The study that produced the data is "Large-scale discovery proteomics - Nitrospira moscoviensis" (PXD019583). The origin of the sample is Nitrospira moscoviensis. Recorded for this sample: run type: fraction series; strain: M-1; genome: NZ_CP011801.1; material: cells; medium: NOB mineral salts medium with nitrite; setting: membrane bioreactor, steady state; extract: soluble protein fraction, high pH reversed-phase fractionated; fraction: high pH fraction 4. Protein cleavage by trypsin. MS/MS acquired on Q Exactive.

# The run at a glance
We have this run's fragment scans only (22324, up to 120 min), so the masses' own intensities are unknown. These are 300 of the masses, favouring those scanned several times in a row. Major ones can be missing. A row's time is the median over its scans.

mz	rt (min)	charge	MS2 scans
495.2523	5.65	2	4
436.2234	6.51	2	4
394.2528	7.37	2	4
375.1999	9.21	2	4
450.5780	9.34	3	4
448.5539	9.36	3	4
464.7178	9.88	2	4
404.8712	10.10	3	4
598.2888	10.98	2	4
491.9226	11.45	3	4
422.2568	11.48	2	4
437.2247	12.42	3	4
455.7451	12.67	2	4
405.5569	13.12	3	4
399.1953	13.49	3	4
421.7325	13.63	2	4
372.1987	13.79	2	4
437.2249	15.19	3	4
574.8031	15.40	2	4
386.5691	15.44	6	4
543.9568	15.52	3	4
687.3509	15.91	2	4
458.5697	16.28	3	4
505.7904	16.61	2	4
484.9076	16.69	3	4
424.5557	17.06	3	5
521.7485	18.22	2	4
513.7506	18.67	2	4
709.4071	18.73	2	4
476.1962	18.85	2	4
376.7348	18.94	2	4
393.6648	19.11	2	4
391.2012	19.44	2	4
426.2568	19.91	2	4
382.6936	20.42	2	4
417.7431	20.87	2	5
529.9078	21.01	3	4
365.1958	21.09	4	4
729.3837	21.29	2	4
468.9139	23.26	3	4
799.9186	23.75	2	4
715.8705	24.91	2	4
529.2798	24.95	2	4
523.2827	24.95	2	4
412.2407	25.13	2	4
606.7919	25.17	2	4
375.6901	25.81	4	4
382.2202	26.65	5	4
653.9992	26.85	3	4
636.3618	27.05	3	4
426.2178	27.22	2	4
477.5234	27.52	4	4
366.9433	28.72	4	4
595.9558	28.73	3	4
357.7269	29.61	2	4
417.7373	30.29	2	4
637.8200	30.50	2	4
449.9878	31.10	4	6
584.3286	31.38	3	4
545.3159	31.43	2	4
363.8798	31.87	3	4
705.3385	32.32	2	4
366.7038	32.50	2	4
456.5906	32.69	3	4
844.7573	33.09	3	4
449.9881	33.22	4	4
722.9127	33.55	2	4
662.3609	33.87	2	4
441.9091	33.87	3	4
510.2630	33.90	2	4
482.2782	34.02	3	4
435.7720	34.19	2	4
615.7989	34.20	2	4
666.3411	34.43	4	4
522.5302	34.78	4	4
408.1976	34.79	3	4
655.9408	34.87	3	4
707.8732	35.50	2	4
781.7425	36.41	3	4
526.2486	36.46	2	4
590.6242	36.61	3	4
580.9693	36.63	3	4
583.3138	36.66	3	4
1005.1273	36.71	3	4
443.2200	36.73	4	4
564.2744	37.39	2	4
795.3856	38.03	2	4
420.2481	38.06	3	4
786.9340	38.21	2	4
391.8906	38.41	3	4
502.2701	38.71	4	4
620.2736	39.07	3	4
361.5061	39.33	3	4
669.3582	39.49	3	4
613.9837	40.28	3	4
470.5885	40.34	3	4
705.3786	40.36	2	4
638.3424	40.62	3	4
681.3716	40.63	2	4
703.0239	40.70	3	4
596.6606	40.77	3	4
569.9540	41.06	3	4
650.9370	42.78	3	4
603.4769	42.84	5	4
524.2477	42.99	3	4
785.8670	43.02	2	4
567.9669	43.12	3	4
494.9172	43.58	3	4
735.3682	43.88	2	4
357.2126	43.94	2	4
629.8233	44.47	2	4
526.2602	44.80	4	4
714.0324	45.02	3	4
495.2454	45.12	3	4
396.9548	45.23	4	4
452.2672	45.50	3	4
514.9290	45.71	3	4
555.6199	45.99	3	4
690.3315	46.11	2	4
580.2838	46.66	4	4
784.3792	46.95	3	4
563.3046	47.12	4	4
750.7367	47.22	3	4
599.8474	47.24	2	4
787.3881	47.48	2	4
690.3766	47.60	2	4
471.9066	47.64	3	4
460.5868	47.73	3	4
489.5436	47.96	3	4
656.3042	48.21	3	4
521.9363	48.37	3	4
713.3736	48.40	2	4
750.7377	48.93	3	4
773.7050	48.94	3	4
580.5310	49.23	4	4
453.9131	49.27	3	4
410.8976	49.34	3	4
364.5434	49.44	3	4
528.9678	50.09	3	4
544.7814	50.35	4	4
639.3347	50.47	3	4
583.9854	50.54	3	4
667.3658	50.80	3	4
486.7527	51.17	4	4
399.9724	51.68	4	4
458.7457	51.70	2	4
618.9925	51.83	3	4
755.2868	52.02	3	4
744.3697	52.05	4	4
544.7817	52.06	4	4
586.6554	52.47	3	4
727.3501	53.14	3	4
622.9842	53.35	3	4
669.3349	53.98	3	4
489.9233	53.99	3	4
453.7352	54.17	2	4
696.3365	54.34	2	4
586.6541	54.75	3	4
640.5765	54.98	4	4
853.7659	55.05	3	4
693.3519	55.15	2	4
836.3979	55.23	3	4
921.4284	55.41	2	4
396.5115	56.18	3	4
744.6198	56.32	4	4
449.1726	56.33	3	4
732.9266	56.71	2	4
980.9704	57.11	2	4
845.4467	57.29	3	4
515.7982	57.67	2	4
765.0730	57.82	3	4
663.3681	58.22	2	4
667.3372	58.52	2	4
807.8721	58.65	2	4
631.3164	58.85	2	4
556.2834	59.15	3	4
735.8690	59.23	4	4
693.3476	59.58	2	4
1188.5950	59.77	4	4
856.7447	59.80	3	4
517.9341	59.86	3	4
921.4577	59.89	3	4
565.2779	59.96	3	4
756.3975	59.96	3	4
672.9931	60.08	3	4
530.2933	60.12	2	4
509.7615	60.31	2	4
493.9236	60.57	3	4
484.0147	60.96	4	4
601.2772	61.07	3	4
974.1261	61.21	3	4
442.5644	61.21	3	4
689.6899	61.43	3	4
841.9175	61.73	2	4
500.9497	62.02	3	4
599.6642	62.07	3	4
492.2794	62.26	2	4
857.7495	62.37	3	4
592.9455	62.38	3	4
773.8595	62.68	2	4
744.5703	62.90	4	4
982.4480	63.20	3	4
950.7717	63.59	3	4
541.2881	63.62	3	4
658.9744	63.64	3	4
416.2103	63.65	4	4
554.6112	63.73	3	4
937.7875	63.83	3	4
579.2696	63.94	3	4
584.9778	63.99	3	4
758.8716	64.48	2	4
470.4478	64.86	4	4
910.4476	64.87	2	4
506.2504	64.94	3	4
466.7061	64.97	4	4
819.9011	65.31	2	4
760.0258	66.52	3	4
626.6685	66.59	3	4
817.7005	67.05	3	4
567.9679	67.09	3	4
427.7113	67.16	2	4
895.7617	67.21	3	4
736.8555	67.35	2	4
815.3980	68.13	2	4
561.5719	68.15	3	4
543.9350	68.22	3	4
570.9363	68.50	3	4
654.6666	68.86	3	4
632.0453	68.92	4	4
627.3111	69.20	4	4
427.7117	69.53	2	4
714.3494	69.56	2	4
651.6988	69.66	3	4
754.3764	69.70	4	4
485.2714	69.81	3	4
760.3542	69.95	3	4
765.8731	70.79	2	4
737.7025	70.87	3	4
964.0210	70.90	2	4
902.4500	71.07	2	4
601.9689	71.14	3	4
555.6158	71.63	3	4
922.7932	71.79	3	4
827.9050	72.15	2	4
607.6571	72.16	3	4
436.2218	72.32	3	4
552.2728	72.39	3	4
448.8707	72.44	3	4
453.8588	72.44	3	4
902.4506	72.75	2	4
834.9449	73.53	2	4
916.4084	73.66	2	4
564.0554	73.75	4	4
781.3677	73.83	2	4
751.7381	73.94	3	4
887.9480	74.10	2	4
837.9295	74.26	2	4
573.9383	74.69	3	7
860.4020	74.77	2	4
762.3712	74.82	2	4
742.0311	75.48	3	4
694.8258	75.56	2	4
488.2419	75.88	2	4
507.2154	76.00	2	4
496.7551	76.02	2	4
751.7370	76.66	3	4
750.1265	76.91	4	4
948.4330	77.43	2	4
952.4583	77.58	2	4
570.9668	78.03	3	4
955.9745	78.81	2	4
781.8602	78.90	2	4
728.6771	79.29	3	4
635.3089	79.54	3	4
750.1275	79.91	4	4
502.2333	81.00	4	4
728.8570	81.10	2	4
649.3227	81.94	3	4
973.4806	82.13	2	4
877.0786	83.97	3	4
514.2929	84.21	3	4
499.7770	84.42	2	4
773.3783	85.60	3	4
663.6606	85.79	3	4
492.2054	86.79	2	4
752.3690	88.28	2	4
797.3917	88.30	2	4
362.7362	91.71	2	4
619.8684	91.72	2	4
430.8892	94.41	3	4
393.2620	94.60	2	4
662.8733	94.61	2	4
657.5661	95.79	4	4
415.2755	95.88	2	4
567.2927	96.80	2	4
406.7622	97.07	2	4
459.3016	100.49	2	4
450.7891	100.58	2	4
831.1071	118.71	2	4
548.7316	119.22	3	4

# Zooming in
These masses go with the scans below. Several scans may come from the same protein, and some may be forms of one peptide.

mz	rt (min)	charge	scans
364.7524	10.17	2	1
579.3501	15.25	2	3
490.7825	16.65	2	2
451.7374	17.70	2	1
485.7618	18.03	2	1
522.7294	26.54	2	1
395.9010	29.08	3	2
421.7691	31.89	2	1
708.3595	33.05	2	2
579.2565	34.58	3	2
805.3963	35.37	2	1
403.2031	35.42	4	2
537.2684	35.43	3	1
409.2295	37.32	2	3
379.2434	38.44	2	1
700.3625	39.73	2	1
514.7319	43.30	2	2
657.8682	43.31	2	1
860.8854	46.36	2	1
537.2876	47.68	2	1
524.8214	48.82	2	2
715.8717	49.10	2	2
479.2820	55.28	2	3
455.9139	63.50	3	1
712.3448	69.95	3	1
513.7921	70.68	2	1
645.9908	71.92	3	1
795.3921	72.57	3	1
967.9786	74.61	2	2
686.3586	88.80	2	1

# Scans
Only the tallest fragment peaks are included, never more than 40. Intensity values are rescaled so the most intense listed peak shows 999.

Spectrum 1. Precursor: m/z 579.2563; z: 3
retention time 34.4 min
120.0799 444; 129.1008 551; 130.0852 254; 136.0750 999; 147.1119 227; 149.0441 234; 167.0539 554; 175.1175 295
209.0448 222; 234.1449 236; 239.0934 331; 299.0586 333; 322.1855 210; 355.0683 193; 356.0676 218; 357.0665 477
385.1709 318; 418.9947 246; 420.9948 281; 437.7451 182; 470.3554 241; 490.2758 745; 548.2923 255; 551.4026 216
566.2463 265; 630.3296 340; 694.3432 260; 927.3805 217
Labelled peaks:
ion	m/z
y1	175.1175
y2	322.1855
y4	490.2758
y6	694.3432
b4	566.2463
y6-CH4SO	630.3296
b3-H2O	385.1709
F immonium	120.0799
Y immonium	136.0750
Putative peptide: HHQYPSYEGM(ox)PAFR - high

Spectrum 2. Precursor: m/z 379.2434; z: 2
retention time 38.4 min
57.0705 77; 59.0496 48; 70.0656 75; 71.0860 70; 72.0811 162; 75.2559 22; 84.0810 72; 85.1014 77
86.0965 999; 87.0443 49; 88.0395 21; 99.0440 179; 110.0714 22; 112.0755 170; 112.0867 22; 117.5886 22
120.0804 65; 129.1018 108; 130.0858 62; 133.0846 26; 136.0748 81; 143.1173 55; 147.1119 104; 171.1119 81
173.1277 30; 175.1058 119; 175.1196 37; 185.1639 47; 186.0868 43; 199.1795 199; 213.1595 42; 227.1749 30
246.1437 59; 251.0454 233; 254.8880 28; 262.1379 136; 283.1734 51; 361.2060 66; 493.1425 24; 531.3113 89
Labelled peaks:
ion	m/z
y1	147.1119
y2	262.1379
y3	361.2060
y5	531.3113
b2	227.1749
y1-H2O	129.1018
y1-NH3	130.0858
a2	199.1795
internal LG-CO	143.1173
internal LG	171.1119
internal IV-CO	185.1639
internal IV	213.1595
V immonium	72.0811
K-NH3 immonium	84.0810
L/I immonium	86.0965
D immonium	88.0395
Putative peptide: LLGIVDK - high

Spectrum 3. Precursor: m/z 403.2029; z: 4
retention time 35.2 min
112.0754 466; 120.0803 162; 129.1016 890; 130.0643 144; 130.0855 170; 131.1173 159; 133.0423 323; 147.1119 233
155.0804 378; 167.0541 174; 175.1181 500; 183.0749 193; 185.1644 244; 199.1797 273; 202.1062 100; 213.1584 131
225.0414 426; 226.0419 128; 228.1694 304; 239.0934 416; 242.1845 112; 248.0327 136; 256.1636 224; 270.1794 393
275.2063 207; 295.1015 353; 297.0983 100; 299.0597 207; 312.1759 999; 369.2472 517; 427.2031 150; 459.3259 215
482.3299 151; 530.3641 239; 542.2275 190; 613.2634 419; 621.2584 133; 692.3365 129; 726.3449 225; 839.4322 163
Labelled peaks:
ion	m/z
y1	147.1119
y2	275.2063
y4	459.3259
y5	530.3641
y1-H2O	129.1016
y1-NH3	130.0855
b2-H2O	183.0749
F immonium	120.0803
C(cam) immonium	133.0423
Putative peptide: EAC(cam)DFRDSVAAIKK - high

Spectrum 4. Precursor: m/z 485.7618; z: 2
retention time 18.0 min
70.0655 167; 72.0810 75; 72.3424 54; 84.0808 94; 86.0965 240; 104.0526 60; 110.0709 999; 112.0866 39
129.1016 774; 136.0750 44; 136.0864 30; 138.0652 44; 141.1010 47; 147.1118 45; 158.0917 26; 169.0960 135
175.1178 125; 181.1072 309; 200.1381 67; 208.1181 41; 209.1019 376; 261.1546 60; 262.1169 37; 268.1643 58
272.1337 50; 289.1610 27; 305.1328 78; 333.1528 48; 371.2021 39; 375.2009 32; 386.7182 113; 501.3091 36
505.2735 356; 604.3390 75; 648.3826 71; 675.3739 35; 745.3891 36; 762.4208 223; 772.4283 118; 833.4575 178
Labelled peaks:
ion	m/z
y1	175.1178
y2	289.1610
y4	501.3091
y5	648.3826
y6	762.4208
y7	833.4575
b2	209.1019
y1-NH3	158.0917
y2-NH3	272.1337
y3-NH3	371.2021
y6-NH3	745.3891
b3-H2O	305.1328
a2	181.1072
internal NF	262.1169
internal ANF	333.1528
internal NFI	375.2009
V immonium	72.0810
L/I immonium	86.0965
H immonium	110.0709
R-NH3 immonium	112.0866
Putative peptide: HANFIVNR - very high
Apparently also in the isolation window: AKPAVPFGGK, charge 2, m/z 486.28; its peaks: y1 147.1118, b2 200.1381, y3 261.1546, y5 505.2735, y6 604.3390, y7 675.3739, y8 772.4283

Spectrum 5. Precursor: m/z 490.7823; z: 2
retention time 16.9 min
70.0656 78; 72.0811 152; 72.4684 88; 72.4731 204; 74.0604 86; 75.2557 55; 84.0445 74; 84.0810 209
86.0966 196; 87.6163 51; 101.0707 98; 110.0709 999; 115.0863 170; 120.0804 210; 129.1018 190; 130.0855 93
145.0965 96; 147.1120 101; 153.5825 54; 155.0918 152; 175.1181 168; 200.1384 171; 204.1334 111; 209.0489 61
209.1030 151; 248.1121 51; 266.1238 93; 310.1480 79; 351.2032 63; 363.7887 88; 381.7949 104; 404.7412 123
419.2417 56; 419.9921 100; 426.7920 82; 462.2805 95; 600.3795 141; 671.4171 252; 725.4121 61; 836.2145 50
Labelled peaks:
ion	m/z
y1	175.1181
y6	600.3795
y7	671.4171
y8 2+	404.7412
b3	310.1480
a1	74.0604
a2	145.0965
L/I immonium	86.0966
H immonium	110.0709
Putative peptide: TAHAALGLAR - high

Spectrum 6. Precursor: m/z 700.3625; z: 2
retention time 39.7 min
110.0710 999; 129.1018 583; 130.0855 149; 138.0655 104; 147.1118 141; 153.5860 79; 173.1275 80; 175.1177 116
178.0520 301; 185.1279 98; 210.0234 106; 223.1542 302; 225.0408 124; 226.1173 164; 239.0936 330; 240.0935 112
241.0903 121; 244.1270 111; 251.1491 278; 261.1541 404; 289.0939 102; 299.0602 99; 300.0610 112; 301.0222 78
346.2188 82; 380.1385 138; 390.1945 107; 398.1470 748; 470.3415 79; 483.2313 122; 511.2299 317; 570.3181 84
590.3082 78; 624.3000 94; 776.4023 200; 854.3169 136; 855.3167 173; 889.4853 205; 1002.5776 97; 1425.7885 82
Labelled peaks:
ion	m/z
y1	147.1118
y2	261.1541
y3	390.1945
y5	590.3082
y7	776.4023
y8	889.4853
y9	1002.5776
y10 2+	570.3181
b3	398.1470
b4	511.2299
y1-H2O	129.1018
y1-NH3	130.0855
y2-NH3	244.1270
b3-H2O	380.1385
a4	483.2313
internal HI-CO	223.1542
internal HI	251.1491
H immonium	110.0710
Putative peptide: MEHIISVTVENK - very high

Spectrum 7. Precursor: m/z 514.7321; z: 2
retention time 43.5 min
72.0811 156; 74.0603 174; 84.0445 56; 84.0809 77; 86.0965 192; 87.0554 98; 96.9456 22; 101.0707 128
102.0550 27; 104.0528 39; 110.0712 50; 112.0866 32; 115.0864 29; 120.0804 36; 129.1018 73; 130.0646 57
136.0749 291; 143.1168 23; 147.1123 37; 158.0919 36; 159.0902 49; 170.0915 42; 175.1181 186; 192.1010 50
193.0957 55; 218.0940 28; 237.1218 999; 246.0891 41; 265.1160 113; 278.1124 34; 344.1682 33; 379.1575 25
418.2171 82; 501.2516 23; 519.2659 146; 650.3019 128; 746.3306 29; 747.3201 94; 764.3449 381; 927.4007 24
Labelled peaks:
ion	m/z
y1	175.1181
y3	418.2171
y4	519.2659
y5	650.3019
y6	764.3449
y7	927.4007
b2	265.1160
b3	379.1575
y1-NH3	158.0919
y2-NH3	344.1682
y4-H2O	501.2516
y6-H2O	746.3306
y6-NH3	747.3201
a1	74.0603
a2	237.1218
internal NM-CO	218.0940
internal NM	246.0891
internal YN	278.1124
N immonium	87.0554
M immonium	104.0528
R-NH3 immonium	112.0866
Y immonium	136.0749
W immonium	159.0902
Putative peptide: TYNMTGWR - very high

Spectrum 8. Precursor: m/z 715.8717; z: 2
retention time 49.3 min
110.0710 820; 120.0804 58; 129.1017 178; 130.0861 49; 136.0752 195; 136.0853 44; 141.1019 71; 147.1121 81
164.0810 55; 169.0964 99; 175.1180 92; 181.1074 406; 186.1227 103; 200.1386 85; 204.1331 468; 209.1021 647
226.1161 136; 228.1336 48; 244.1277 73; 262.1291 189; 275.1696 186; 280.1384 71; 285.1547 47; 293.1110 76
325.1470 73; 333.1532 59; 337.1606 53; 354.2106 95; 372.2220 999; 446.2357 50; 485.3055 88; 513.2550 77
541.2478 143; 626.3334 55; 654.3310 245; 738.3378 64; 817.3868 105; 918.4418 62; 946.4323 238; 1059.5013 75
Labelled peaks:
ion	m/z
y1	147.1121
y2	204.1331
y3	275.1696
y4	372.2220
y5	485.3055
b2	209.1021
b3	280.1384
b4	337.1606
b6	541.2478
b7	654.3310
b8	817.3868
b9	946.4323
y1-H2O	129.1017
y1-NH3	130.0861
y2-H2O	186.1227
y4-H2O	354.2106
b3-H2O	262.1291
a2	181.1074
a6	513.2550
a7	626.3334
a9	918.4418
internal PA-CO	141.1019
internal PA	169.0964
internal PAG	226.1161
internal YE	293.1110
internal AGGF	333.1532
H immonium	110.0710
F immonium	120.0804
Y immonium	136.0752
Putative peptide: HAAGGFIYEIPAGK - very high

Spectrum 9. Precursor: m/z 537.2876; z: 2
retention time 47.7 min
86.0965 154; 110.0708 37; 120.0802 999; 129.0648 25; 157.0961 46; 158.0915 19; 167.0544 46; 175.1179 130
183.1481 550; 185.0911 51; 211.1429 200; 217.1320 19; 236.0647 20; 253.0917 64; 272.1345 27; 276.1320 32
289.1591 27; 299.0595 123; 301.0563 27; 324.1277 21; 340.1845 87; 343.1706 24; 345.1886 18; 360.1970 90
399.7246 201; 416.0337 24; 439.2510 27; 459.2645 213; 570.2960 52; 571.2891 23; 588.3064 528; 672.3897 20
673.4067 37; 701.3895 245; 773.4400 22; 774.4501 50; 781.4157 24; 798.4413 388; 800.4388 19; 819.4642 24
Labelled peaks:
ion	m/z
y1	175.1179
y2	289.1591
y3	360.1970
y4	459.2645
y5	588.3064
y6	701.3895
y7	798.4413
y7 2+	399.7246
b2	129.0648
b3	276.1320
y1-NH3	158.0915
y2-NH3	272.1345
y3-NH3	343.1706
y5-H2O	570.2960
y7-NH3	781.4157
internal PI-CO	183.1481
internal PI	211.1429
internal PIE	340.1845
internal PIEV	439.2510
L/I immonium	86.0965
F immonium	120.0802
Putative peptide: AGFPIEVANR - very high

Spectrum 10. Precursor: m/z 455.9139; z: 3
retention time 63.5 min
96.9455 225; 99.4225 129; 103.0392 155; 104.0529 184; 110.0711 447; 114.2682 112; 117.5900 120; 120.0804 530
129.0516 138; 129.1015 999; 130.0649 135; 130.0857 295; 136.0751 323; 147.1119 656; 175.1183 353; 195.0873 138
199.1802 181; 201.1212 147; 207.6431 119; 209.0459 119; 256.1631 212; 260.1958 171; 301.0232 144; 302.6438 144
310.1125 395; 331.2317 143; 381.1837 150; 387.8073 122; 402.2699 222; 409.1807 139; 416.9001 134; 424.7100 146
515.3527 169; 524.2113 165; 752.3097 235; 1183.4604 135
Labelled peaks:
ion	m/z
y1	147.1119
y2	260.1958
y3	331.2317
y4	402.2699
y5	515.3527
b4	409.1807
b7	752.3097
y1-H2O	129.1015
y1-NH3	130.0857
a4	381.1837
internal LAA	256.1631
internal DGH	310.1125
H immonium	110.0711
Putative peptide: VDGHVDEVLAALK - very high

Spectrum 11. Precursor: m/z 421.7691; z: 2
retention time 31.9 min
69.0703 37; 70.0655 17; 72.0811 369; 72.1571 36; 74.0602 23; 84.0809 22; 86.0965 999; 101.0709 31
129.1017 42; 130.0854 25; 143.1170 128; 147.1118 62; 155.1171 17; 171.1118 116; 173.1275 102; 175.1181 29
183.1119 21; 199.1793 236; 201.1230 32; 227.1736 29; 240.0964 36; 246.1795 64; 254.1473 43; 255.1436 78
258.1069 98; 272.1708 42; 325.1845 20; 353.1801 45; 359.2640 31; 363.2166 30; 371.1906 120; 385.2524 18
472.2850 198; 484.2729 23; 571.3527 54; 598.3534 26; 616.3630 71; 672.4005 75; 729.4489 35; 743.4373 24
Labelled peaks:
ion	m/z
y1	147.1118
y2	246.1795
y3	359.2640
y5	616.3630
y6	729.4489
b2	227.1736
b4	484.2729
y1-H2O	129.1017
y1-NH3	130.0854
y5-H2O	598.3534
a2	199.1793
internal EQ-H2O	240.0964
internal EQ	258.1069
internal IEQ-H2O	353.1801
internal IEQ	371.1906
V immonium	72.0811
K-NH3 immonium	84.0809
L/I immonium	86.0965
Q immonium	101.0709
Putative peptide: IIEQIVK - very high

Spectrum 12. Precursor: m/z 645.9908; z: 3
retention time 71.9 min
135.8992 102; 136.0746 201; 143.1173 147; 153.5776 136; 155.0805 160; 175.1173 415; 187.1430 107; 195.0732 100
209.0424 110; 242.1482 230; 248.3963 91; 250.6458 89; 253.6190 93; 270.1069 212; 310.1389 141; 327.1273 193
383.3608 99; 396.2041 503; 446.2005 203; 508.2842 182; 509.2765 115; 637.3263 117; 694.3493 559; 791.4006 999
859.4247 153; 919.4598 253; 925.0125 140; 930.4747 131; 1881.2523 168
Labelled peaks:
ion	m/z
y1	175.1173
y4	508.2842
y5	637.3263
y6	694.3493
y7	791.4006
y7 2+	396.2041
y9	919.4598
b3	242.1482
internal PG	155.0805
internal PGN(deam)	270.1069
internal PGN(deam)G	327.1273
Y immonium	136.0746
Putative peptide: AGIVTTPGN(deam)GFGAPGEGYIR picked at isotope +1 - high

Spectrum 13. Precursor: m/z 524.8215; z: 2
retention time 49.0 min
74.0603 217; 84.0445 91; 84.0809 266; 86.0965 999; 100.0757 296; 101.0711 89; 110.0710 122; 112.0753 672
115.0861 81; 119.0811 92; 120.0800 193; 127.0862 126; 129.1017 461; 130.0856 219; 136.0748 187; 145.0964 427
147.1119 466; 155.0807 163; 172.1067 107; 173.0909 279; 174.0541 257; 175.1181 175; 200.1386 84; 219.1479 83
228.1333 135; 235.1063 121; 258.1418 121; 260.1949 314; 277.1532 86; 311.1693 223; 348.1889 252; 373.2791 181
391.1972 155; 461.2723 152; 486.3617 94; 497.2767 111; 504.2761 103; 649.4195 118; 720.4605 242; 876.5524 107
Labelled peaks:
ion	m/z
y1	147.1119
y2	260.1949
y3	373.2791
y4	486.3617
y5	649.4195
y6	720.4605
y7	876.5524
b2	173.0909
y1-H2O	129.1017
y1-NH3	130.0856
b2-H2O	155.0807
b3-H2O	311.1693
a2	145.0964
internal K(fo)A-CO	200.1386
internal K(fo)A	228.1333
internal AY	235.1063
internal TK(fo)	258.1418
internal YI	277.1532
internal AYI	348.1889
internal K(fo)AY	391.1972
internal AYIL	461.2723
internal K(fo)AYI	504.2761
T immonium	74.0603
K-NH3 immonium	84.0809
L/I immonium	86.0965
Y immonium	136.0748
Putative peptide: ATK(fo)AYILIK - high

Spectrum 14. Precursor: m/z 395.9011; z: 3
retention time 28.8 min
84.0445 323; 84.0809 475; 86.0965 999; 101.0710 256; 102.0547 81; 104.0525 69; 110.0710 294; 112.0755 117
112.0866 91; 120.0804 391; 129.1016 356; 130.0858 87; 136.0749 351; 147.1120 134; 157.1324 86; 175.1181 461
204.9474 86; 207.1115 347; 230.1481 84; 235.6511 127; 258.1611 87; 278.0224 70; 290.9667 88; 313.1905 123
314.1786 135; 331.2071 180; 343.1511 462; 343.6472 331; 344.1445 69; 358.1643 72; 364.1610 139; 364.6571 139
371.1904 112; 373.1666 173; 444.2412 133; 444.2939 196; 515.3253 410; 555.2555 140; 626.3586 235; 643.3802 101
Labelled peaks:
ion	m/z
y1	175.1181
y2	331.2071
y3	444.2939
y4	515.3253
y5	643.3802
b2	230.1481
b4	444.2412
y2-NH3	314.1786
y5-NH3	626.3586
Q-NH3 immonium	84.0445
K-NH3 immonium	84.0809
L/I immonium	86.0965
Q immonium	101.0710
R-NH3 immonium	112.0866
Putative peptide: TKDVVQALK(fo)R - high

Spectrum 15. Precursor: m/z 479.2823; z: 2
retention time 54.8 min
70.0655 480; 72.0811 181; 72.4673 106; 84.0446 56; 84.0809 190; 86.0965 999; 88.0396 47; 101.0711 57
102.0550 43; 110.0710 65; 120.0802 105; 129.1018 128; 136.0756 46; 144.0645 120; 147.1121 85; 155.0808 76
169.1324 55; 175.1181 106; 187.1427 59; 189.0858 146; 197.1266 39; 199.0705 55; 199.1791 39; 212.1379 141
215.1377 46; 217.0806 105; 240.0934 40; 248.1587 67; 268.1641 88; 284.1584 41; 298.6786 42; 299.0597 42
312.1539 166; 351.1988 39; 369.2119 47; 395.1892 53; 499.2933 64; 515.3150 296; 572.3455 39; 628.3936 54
Labelled peaks:
ion	m/z
y1	147.1121
y2	248.1587
y5	515.3150
y6	628.3936
b2	217.0806
y1-H2O	129.1018
b2-H2O	199.0705
b3-H2O	312.1539
a1	88.0396
a2	189.0858
internal PG	155.0808
internal TL-CO	187.1427
internal TL-H2O	197.1266
internal TL	215.1377
internal IPG	268.1641
internal PGLT	369.2119
P immonium	70.0655
K-NH3 immonium	84.0809
L/I immonium	86.0965
Putative peptide: DTLIPGLTK - very high

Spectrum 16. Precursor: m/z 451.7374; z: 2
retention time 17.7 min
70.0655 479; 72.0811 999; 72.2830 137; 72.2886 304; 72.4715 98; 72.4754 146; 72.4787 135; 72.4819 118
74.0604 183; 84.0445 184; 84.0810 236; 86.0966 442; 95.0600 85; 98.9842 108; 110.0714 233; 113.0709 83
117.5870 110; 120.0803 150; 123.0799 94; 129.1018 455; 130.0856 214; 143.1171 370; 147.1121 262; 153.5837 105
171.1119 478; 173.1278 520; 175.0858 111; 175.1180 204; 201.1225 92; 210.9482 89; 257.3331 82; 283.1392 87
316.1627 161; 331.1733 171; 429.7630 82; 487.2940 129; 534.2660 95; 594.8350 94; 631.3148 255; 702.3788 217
Labelled peaks:
ion	m/z
y1	175.1180
y5 2+	316.1627
b2	201.1225
b6	631.3148
a2	173.1278
P immonium	70.0655
L/I immonium	86.0966
F immonium	120.0803
Putative peptide: SLAFPDPR - very low

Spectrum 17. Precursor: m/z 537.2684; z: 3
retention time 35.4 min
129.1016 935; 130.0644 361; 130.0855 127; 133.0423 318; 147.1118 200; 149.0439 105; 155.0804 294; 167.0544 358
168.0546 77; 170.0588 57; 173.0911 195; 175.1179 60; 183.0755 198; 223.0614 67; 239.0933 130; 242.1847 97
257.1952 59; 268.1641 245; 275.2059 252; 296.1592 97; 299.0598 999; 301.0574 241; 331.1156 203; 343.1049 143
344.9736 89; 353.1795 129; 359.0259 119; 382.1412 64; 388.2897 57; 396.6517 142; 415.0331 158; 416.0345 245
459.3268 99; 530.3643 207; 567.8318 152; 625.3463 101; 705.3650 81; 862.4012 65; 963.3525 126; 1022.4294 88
The same neutral mass as scan 3, at another charge and at about the same time. Recurring here: scan 3's y1, y2, y4 and y5.
Labelled peaks:
ion	m/z
y1	147.1118
y2	275.2059
y3	388.2897
y4	459.3268
y5	530.3643
y10 2+	567.8318
y11 2+	625.3463
y12 2+	705.3650
y1-H2O	129.1016
y1-NH3	130.0855
y2-H2O	257.1952
b2-H2O	183.0755
b3-H2O	343.1049
b8-H2O	963.3525
a2	173.0911
C(cam) immonium	133.0423
Putative peptide: EAC(cam)DFRDSVAAIKK - very high

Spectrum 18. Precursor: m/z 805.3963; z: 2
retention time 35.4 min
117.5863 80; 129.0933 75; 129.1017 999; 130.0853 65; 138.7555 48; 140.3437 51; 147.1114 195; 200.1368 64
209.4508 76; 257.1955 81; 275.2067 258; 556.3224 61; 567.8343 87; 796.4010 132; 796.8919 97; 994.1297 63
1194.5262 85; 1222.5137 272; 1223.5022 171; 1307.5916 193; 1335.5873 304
Same neutral mass as scan 17, in a different charge state and at about the same time. Shared peaks include that scan's y1, y2 and y10 2+.
Labelled peaks:
ion	m/z
y1	147.1114
y2	275.2067
y10 2+	567.8343
b11	1222.5137
b12	1335.5873
y1-H2O	129.1017
y1-NH3	130.0853
y2-H2O	257.1955
a12	1307.5916
prec-H2O 2+	796.4010
prec-NH3 2+	796.8919
Putative peptide: EAC(cam)DFRDSVAAIKK - high

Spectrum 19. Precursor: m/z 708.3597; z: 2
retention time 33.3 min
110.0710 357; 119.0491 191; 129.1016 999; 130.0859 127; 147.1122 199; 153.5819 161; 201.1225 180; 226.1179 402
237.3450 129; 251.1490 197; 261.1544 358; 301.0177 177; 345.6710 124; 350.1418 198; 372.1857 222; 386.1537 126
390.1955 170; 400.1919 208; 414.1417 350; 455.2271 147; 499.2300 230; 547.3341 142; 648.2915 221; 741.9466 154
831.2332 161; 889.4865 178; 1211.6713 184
Relative to scan 6, the neutral mass is about 15.99 Da heavier. Recurring here: scan 6's y1, y2, y3 and y8. Moved by the same mass: scan 6's b3 to 414.1417.
Labelled peaks:
ion	m/z
y1	147.1122
y2	261.1544
y3	390.1955
y8	889.4865
b3	414.1417
y1-H2O	129.1016
y1-NH3	130.0859
y3-H2O	372.1857
b3-CH4SO	350.1418
b8-H2O 2+	455.2271
H immonium	110.0710
Putative peptide: M(ox)EHIISVTVENK - high

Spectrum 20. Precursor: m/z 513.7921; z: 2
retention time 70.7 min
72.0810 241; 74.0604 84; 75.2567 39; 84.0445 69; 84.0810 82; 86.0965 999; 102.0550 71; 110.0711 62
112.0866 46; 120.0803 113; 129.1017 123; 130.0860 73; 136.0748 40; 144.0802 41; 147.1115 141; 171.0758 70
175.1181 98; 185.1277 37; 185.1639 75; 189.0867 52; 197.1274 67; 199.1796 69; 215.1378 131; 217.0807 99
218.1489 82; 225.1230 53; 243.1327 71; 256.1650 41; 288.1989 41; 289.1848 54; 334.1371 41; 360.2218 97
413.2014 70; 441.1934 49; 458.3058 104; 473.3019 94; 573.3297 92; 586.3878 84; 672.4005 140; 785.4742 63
Labelled peaks:
ion	m/z
y1	147.1115
y2	218.1489
y3	289.1848
y4	360.2218
y5	473.3019
y6	586.3878
b4	441.1934
y1-H2O	129.1017
y1-NH3	130.0860
a1	84.0445
a4	413.2014
internal IA	185.1277
internal TD-CO	189.0867
internal TD	217.0807
internal IAA	256.1650
T immonium	74.0604
K-NH3 immonium	84.0810
L/I immonium	86.0965
Putative peptide: (pyro)-QTDLLIAAAK - very high

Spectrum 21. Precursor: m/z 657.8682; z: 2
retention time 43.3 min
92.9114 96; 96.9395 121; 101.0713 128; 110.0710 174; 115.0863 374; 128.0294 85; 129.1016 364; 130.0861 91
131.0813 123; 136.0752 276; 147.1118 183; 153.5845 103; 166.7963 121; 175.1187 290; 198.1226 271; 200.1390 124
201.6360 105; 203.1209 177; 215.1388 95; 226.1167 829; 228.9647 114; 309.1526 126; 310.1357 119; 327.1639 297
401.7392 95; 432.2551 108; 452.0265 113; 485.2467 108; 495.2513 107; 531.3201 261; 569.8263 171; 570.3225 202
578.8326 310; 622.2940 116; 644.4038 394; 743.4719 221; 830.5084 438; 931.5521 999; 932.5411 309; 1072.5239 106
Labelled peaks:
ion	m/z
y1	175.1187
y4	432.2551
y5	531.3201
y6	644.4038
y7	743.4719
y8	830.5084
y9	931.5521
y11 2+	578.8326
y11-H2O 2+	569.8263
y11-NH3 2+	570.3225
a2	131.0813
internal PQT-H2O	309.1526
internal PQT	327.1639
Q immonium	101.0713
Putative peptide: SAPQTSVIVSAVR - very high

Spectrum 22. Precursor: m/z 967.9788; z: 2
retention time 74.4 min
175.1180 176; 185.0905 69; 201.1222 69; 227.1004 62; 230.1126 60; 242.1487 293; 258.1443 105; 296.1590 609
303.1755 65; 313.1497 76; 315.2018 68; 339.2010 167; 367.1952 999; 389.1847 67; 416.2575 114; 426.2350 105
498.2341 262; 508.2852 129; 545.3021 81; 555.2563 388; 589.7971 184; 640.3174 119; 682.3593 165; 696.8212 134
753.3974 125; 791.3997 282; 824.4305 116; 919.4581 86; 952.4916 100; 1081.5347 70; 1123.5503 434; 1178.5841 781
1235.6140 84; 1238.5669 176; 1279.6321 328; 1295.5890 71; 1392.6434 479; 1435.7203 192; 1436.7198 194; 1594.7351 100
Labelled peaks:
ion	m/z
y1	175.1180
y4	508.2852
y7	791.3997
y9	919.4581
y11	1123.5503
y12	1238.5669
y13	1295.5890
y14	1392.6434
y14 2+	696.8212
y16	1594.7351
b3	242.1487
Putative peptide: AGIVTTPGN(deam)GFGAPGEGYIR - very high

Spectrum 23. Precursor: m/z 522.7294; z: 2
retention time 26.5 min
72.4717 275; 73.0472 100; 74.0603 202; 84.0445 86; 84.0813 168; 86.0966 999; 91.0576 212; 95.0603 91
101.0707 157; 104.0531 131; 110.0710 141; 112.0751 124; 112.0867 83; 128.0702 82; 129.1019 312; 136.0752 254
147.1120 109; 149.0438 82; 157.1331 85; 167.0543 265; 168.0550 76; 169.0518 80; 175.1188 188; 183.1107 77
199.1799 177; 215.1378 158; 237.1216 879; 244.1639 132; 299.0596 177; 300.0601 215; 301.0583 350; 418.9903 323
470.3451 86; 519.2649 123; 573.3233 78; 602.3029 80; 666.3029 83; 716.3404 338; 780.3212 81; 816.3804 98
Compared with scan 7, this peptide measures about 15.99 Da heavier. Shared peaks include that scan's y1 and y4. Shifted by that mass: that scan's y5 to 666.3029.
Labelled peaks:
ion	m/z
y1	175.1188
y4	519.2649
y5	666.3029
y5-CH4SO	602.3029
a1	74.0603
a2	237.1216
M immonium	104.0531
R-NH3 immonium	112.0867
Y immonium	136.0752
Putative peptide: TYNM(ox)TGWR - high

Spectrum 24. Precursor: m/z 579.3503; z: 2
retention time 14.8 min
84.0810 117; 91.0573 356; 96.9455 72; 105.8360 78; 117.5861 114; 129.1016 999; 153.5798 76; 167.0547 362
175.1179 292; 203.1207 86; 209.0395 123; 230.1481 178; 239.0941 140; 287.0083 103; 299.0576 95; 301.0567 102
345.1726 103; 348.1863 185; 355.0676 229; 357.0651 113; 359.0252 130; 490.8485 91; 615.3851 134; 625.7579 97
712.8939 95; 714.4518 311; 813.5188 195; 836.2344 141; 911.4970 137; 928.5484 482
Compared with scan 14, this peptide measures about 28.00 Da lighter. Shared peaks include scan 14's b2 and y1. Moved by the same mass: scan 14's y5 to 615.3851.
Labelled peaks:
ion	m/z
y1	175.1179
y5	615.3851
y6	714.4518
y7	813.5188
y8	928.5484
b2	230.1481
b3	345.1726
K-NH3 immonium	84.0810
Putative peptide: TKDVVQALKR - very high

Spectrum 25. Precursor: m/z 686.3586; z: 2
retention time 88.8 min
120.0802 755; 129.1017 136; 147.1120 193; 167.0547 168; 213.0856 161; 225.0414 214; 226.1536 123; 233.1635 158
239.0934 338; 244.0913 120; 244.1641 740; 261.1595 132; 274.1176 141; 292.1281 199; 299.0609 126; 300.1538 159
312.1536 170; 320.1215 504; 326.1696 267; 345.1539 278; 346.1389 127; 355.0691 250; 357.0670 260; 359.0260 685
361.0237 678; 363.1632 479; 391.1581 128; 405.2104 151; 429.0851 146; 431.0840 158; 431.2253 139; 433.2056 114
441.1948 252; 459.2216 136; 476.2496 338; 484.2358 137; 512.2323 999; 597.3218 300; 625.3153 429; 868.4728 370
Labelled peaks:
ion	m/z
y1	147.1120
y2	244.1641
y8	868.4728
b3	244.0913
b4	391.1581
y1-H2O	129.1017
y2-H2O	226.1536
a4	363.1632
internal LDA	300.1538
internal N(deam)GF	320.1215
internal LPD	326.1696
internal N(deam)GFL	433.2056
internal PDLD	441.1948
internal PDLDA	512.2323
internal PDLDAI	625.3153
F immonium	120.0802
Putative peptide: AN(deam)GFLPDLDAIPK - high

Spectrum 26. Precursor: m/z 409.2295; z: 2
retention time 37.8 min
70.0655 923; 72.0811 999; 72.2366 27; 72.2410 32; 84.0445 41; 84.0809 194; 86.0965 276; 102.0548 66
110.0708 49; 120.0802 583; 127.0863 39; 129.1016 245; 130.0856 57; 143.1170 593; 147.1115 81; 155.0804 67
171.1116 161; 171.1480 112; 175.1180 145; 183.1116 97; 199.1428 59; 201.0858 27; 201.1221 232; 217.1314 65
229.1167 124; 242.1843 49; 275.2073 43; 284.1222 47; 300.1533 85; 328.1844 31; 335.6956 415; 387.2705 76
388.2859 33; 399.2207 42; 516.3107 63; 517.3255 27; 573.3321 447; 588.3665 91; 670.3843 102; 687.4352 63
Labelled peaks:
ion	m/z
y1	175.1180
y3	387.2705
y4	516.3107
y5	573.3321
y6	670.3843
y6 2+	335.6956
a2	217.1314
internal PG-CO	127.0863
internal PG	155.0804
internal PGE	284.1222
internal GEL	300.1533
internal GELV	399.2207
P immonium	70.0655
V immonium	72.0811
E-H2O immonium	84.0445
L/I immonium	86.0965
E immonium	102.0548
F immonium	120.0802
Putative peptide: FPGELVR - very high

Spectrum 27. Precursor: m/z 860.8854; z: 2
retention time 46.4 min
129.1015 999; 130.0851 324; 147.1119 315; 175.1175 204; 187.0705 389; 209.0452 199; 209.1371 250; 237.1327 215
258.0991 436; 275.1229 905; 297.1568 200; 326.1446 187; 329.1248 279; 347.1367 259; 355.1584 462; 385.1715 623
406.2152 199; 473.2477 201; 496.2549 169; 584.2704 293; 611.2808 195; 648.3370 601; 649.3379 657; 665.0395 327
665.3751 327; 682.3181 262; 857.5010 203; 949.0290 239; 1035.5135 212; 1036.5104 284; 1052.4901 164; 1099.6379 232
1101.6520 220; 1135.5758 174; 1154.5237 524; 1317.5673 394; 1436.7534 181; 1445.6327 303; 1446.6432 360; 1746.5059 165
Labelled peaks:
ion	m/z
y1	175.1175
y10	1154.5237
y11	1317.5673
y12	1445.6327
b2	275.1229
y4-NH3	473.2477
b3-H2O	385.1715
y12 iso1	1446.6432
Putative peptide: HHQYPSYEGMPAFR picked at isotope +1 - high

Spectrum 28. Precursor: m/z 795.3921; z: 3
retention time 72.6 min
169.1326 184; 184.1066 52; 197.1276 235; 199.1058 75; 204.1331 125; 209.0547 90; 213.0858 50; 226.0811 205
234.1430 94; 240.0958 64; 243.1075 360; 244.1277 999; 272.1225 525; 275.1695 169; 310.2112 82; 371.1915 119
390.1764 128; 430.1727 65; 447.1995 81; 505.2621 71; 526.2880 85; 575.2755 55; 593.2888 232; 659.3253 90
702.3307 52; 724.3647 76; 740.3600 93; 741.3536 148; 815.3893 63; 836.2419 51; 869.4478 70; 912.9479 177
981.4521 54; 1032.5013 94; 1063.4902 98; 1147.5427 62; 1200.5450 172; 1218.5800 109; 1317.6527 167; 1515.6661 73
Labelled peaks:
ion	m/z
y2	204.1331
y3	275.1695
y5	505.2621
y10	1063.4902
y11	1200.5450
y14	1515.6661
y17 2+	912.9479
b2	243.1075
b3	390.1764
b4	447.1995
y5-H2O 2+	244.1277
y8-H2O	815.3893
b2-NH3	226.0811
b4-NH3	430.1727
internal PV-CO	169.1326
internal PV	197.1276
internal LPV	310.2112
internal PVLTD	526.2880
Putative peptide: NQFGLPVLTDVHTEEQATEAGK - high

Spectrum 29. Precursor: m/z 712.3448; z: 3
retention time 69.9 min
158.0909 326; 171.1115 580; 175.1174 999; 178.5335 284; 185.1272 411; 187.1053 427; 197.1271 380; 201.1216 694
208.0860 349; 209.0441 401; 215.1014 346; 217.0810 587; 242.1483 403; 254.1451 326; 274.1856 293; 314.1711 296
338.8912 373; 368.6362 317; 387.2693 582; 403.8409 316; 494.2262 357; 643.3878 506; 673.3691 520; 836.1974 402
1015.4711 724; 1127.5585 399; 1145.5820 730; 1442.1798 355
Labelled peaks: none made
Putative peptide: no confident match

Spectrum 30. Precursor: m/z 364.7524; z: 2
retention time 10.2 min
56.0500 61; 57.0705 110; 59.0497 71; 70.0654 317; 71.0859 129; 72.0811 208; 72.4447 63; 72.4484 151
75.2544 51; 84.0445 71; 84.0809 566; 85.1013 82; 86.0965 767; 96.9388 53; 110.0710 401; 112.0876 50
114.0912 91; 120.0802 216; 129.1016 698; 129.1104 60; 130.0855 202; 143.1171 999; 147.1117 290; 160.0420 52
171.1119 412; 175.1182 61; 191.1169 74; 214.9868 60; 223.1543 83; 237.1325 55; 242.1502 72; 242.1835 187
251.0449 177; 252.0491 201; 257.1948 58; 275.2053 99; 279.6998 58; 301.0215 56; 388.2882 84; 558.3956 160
Labelled peaks:
ion	m/z
y1	147.1117
y2	275.2053
y3	388.2882
y5	558.3956
y5 2+	279.6998
b2	171.1119
b3	242.1502
y1-H2O	129.1016
y1-NH3	130.0855
y2-H2O	257.1948
a2	143.1171
internal LK	242.1835
V immonium	72.0811
K-NH3 immonium	84.0809
L/I immonium	86.0965
Putative peptide: GLAVLKK - high

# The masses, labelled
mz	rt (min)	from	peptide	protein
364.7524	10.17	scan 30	GLAVLKK	kdsA
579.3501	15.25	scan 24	TKDVVQALKR	Putative Regulator protein, AsnC family (A0A0K2GCH1)
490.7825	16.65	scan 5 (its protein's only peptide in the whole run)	TAHAALGLAR	gpsA (rests on one peptide)
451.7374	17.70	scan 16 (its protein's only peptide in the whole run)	SLAFPDPR (only a guess)	Uncharacterized protein (A0A0K2GG83), if the peptide is right (rests on one peptide)
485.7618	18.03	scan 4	HANFIVNR	murB
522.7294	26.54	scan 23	TYNM(ox)TGWR	dapL
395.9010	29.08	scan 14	TKDVVQALK(fo)R	Putative Regulator protein, AsnC family (A0A0K2GCH1)
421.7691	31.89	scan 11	IIEQIVK	ilvH
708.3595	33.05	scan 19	M(ox)EHIISVTVENK	ilvH
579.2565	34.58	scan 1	HHQYPSYEGM(ox)PAFR	dapL
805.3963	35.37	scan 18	EAC(cam)DFRDSVAAIKK	bcp
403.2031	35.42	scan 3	EAC(cam)DFRDSVAAIKK	bcp
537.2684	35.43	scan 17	EAC(cam)DFRDSVAAIKK	bcp
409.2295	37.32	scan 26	FPGELVR	Polymerase nucleotidyl transferase domain-containing protein (A0A0K2G834)
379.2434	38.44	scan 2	LLGIVDK	ftsZ
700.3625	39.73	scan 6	MEHIISVTVENK	ilvH
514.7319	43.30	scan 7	TYNMTGWR	dapL
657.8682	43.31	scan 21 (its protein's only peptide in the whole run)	SAPQTSVIVSAVR	atoB (rests on one peptide)
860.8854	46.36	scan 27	HHQYPSYEGMPAFR picked at isotope +1	dapL
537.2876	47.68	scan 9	AGFPIEVANR	dapL
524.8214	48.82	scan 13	ATK(fo)AYILIK	Putative Regulator protein, AsnC family (A0A0K2GCH1)
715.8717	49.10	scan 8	HAAGGFIYEIPAGK	nudF
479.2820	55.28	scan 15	DTLIPGLTK	dapL
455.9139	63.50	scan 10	VDGHVDEVLAALK	bcp
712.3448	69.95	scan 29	unknown	-
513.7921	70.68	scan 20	(pyro)-QTDLLIAAAK	kdsA
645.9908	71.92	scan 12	AGIVTTPGN(deam)GFGAPGEGYIR picked at isotope +1	dapL
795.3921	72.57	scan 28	NQFGLPVLTDVHTEEQATEAGK	kdsA
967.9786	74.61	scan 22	AGIVTTPGN(deam)GFGAPGEGYIR	dapL
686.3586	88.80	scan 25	AN(deam)GFLPDLDAIPK	dapL

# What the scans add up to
- Scans 1, 7, 9, 12, 15, 22, 23, 25 and 27: 6 peptides of Aminotransferase (dapL, A0A0K2G7A0). These scans cover residues 2-11, 66-79, 153-165, 244-251, 307-315 and 350-369 of its 391 residues.
- Scans 3, 10, 17 and 18: 2 peptides of thioredoxin-dependent peroxiredoxin (bcp, A0A0K2GAH9). These scans cover residues 50-63 and 142-154 of its 155 residues.
- Scans 6, 11 and 19: 2 peptides of Acetolactate synthase small subunit (ilvH, A0A0K2G8V2). These scans cover residues 1-12 and 56-62 of its 172 residues.
- Scans 13, 14 and 24: 2 peptides of Putative Regulator protein, AsnC family (NITMOv2_2239, A0A0K2GCH1). These scans cover residues 2-10 and 16-25 of its 78 residues.
- Scans 20, 28 and 30: 3 peptides of 2-dehydro-3-deoxyphosphooctonate aldolase (kdsA, A0A0K2GGE4). These scans cover residues 76-82, 85-106 and 120-129 of its 275 residues.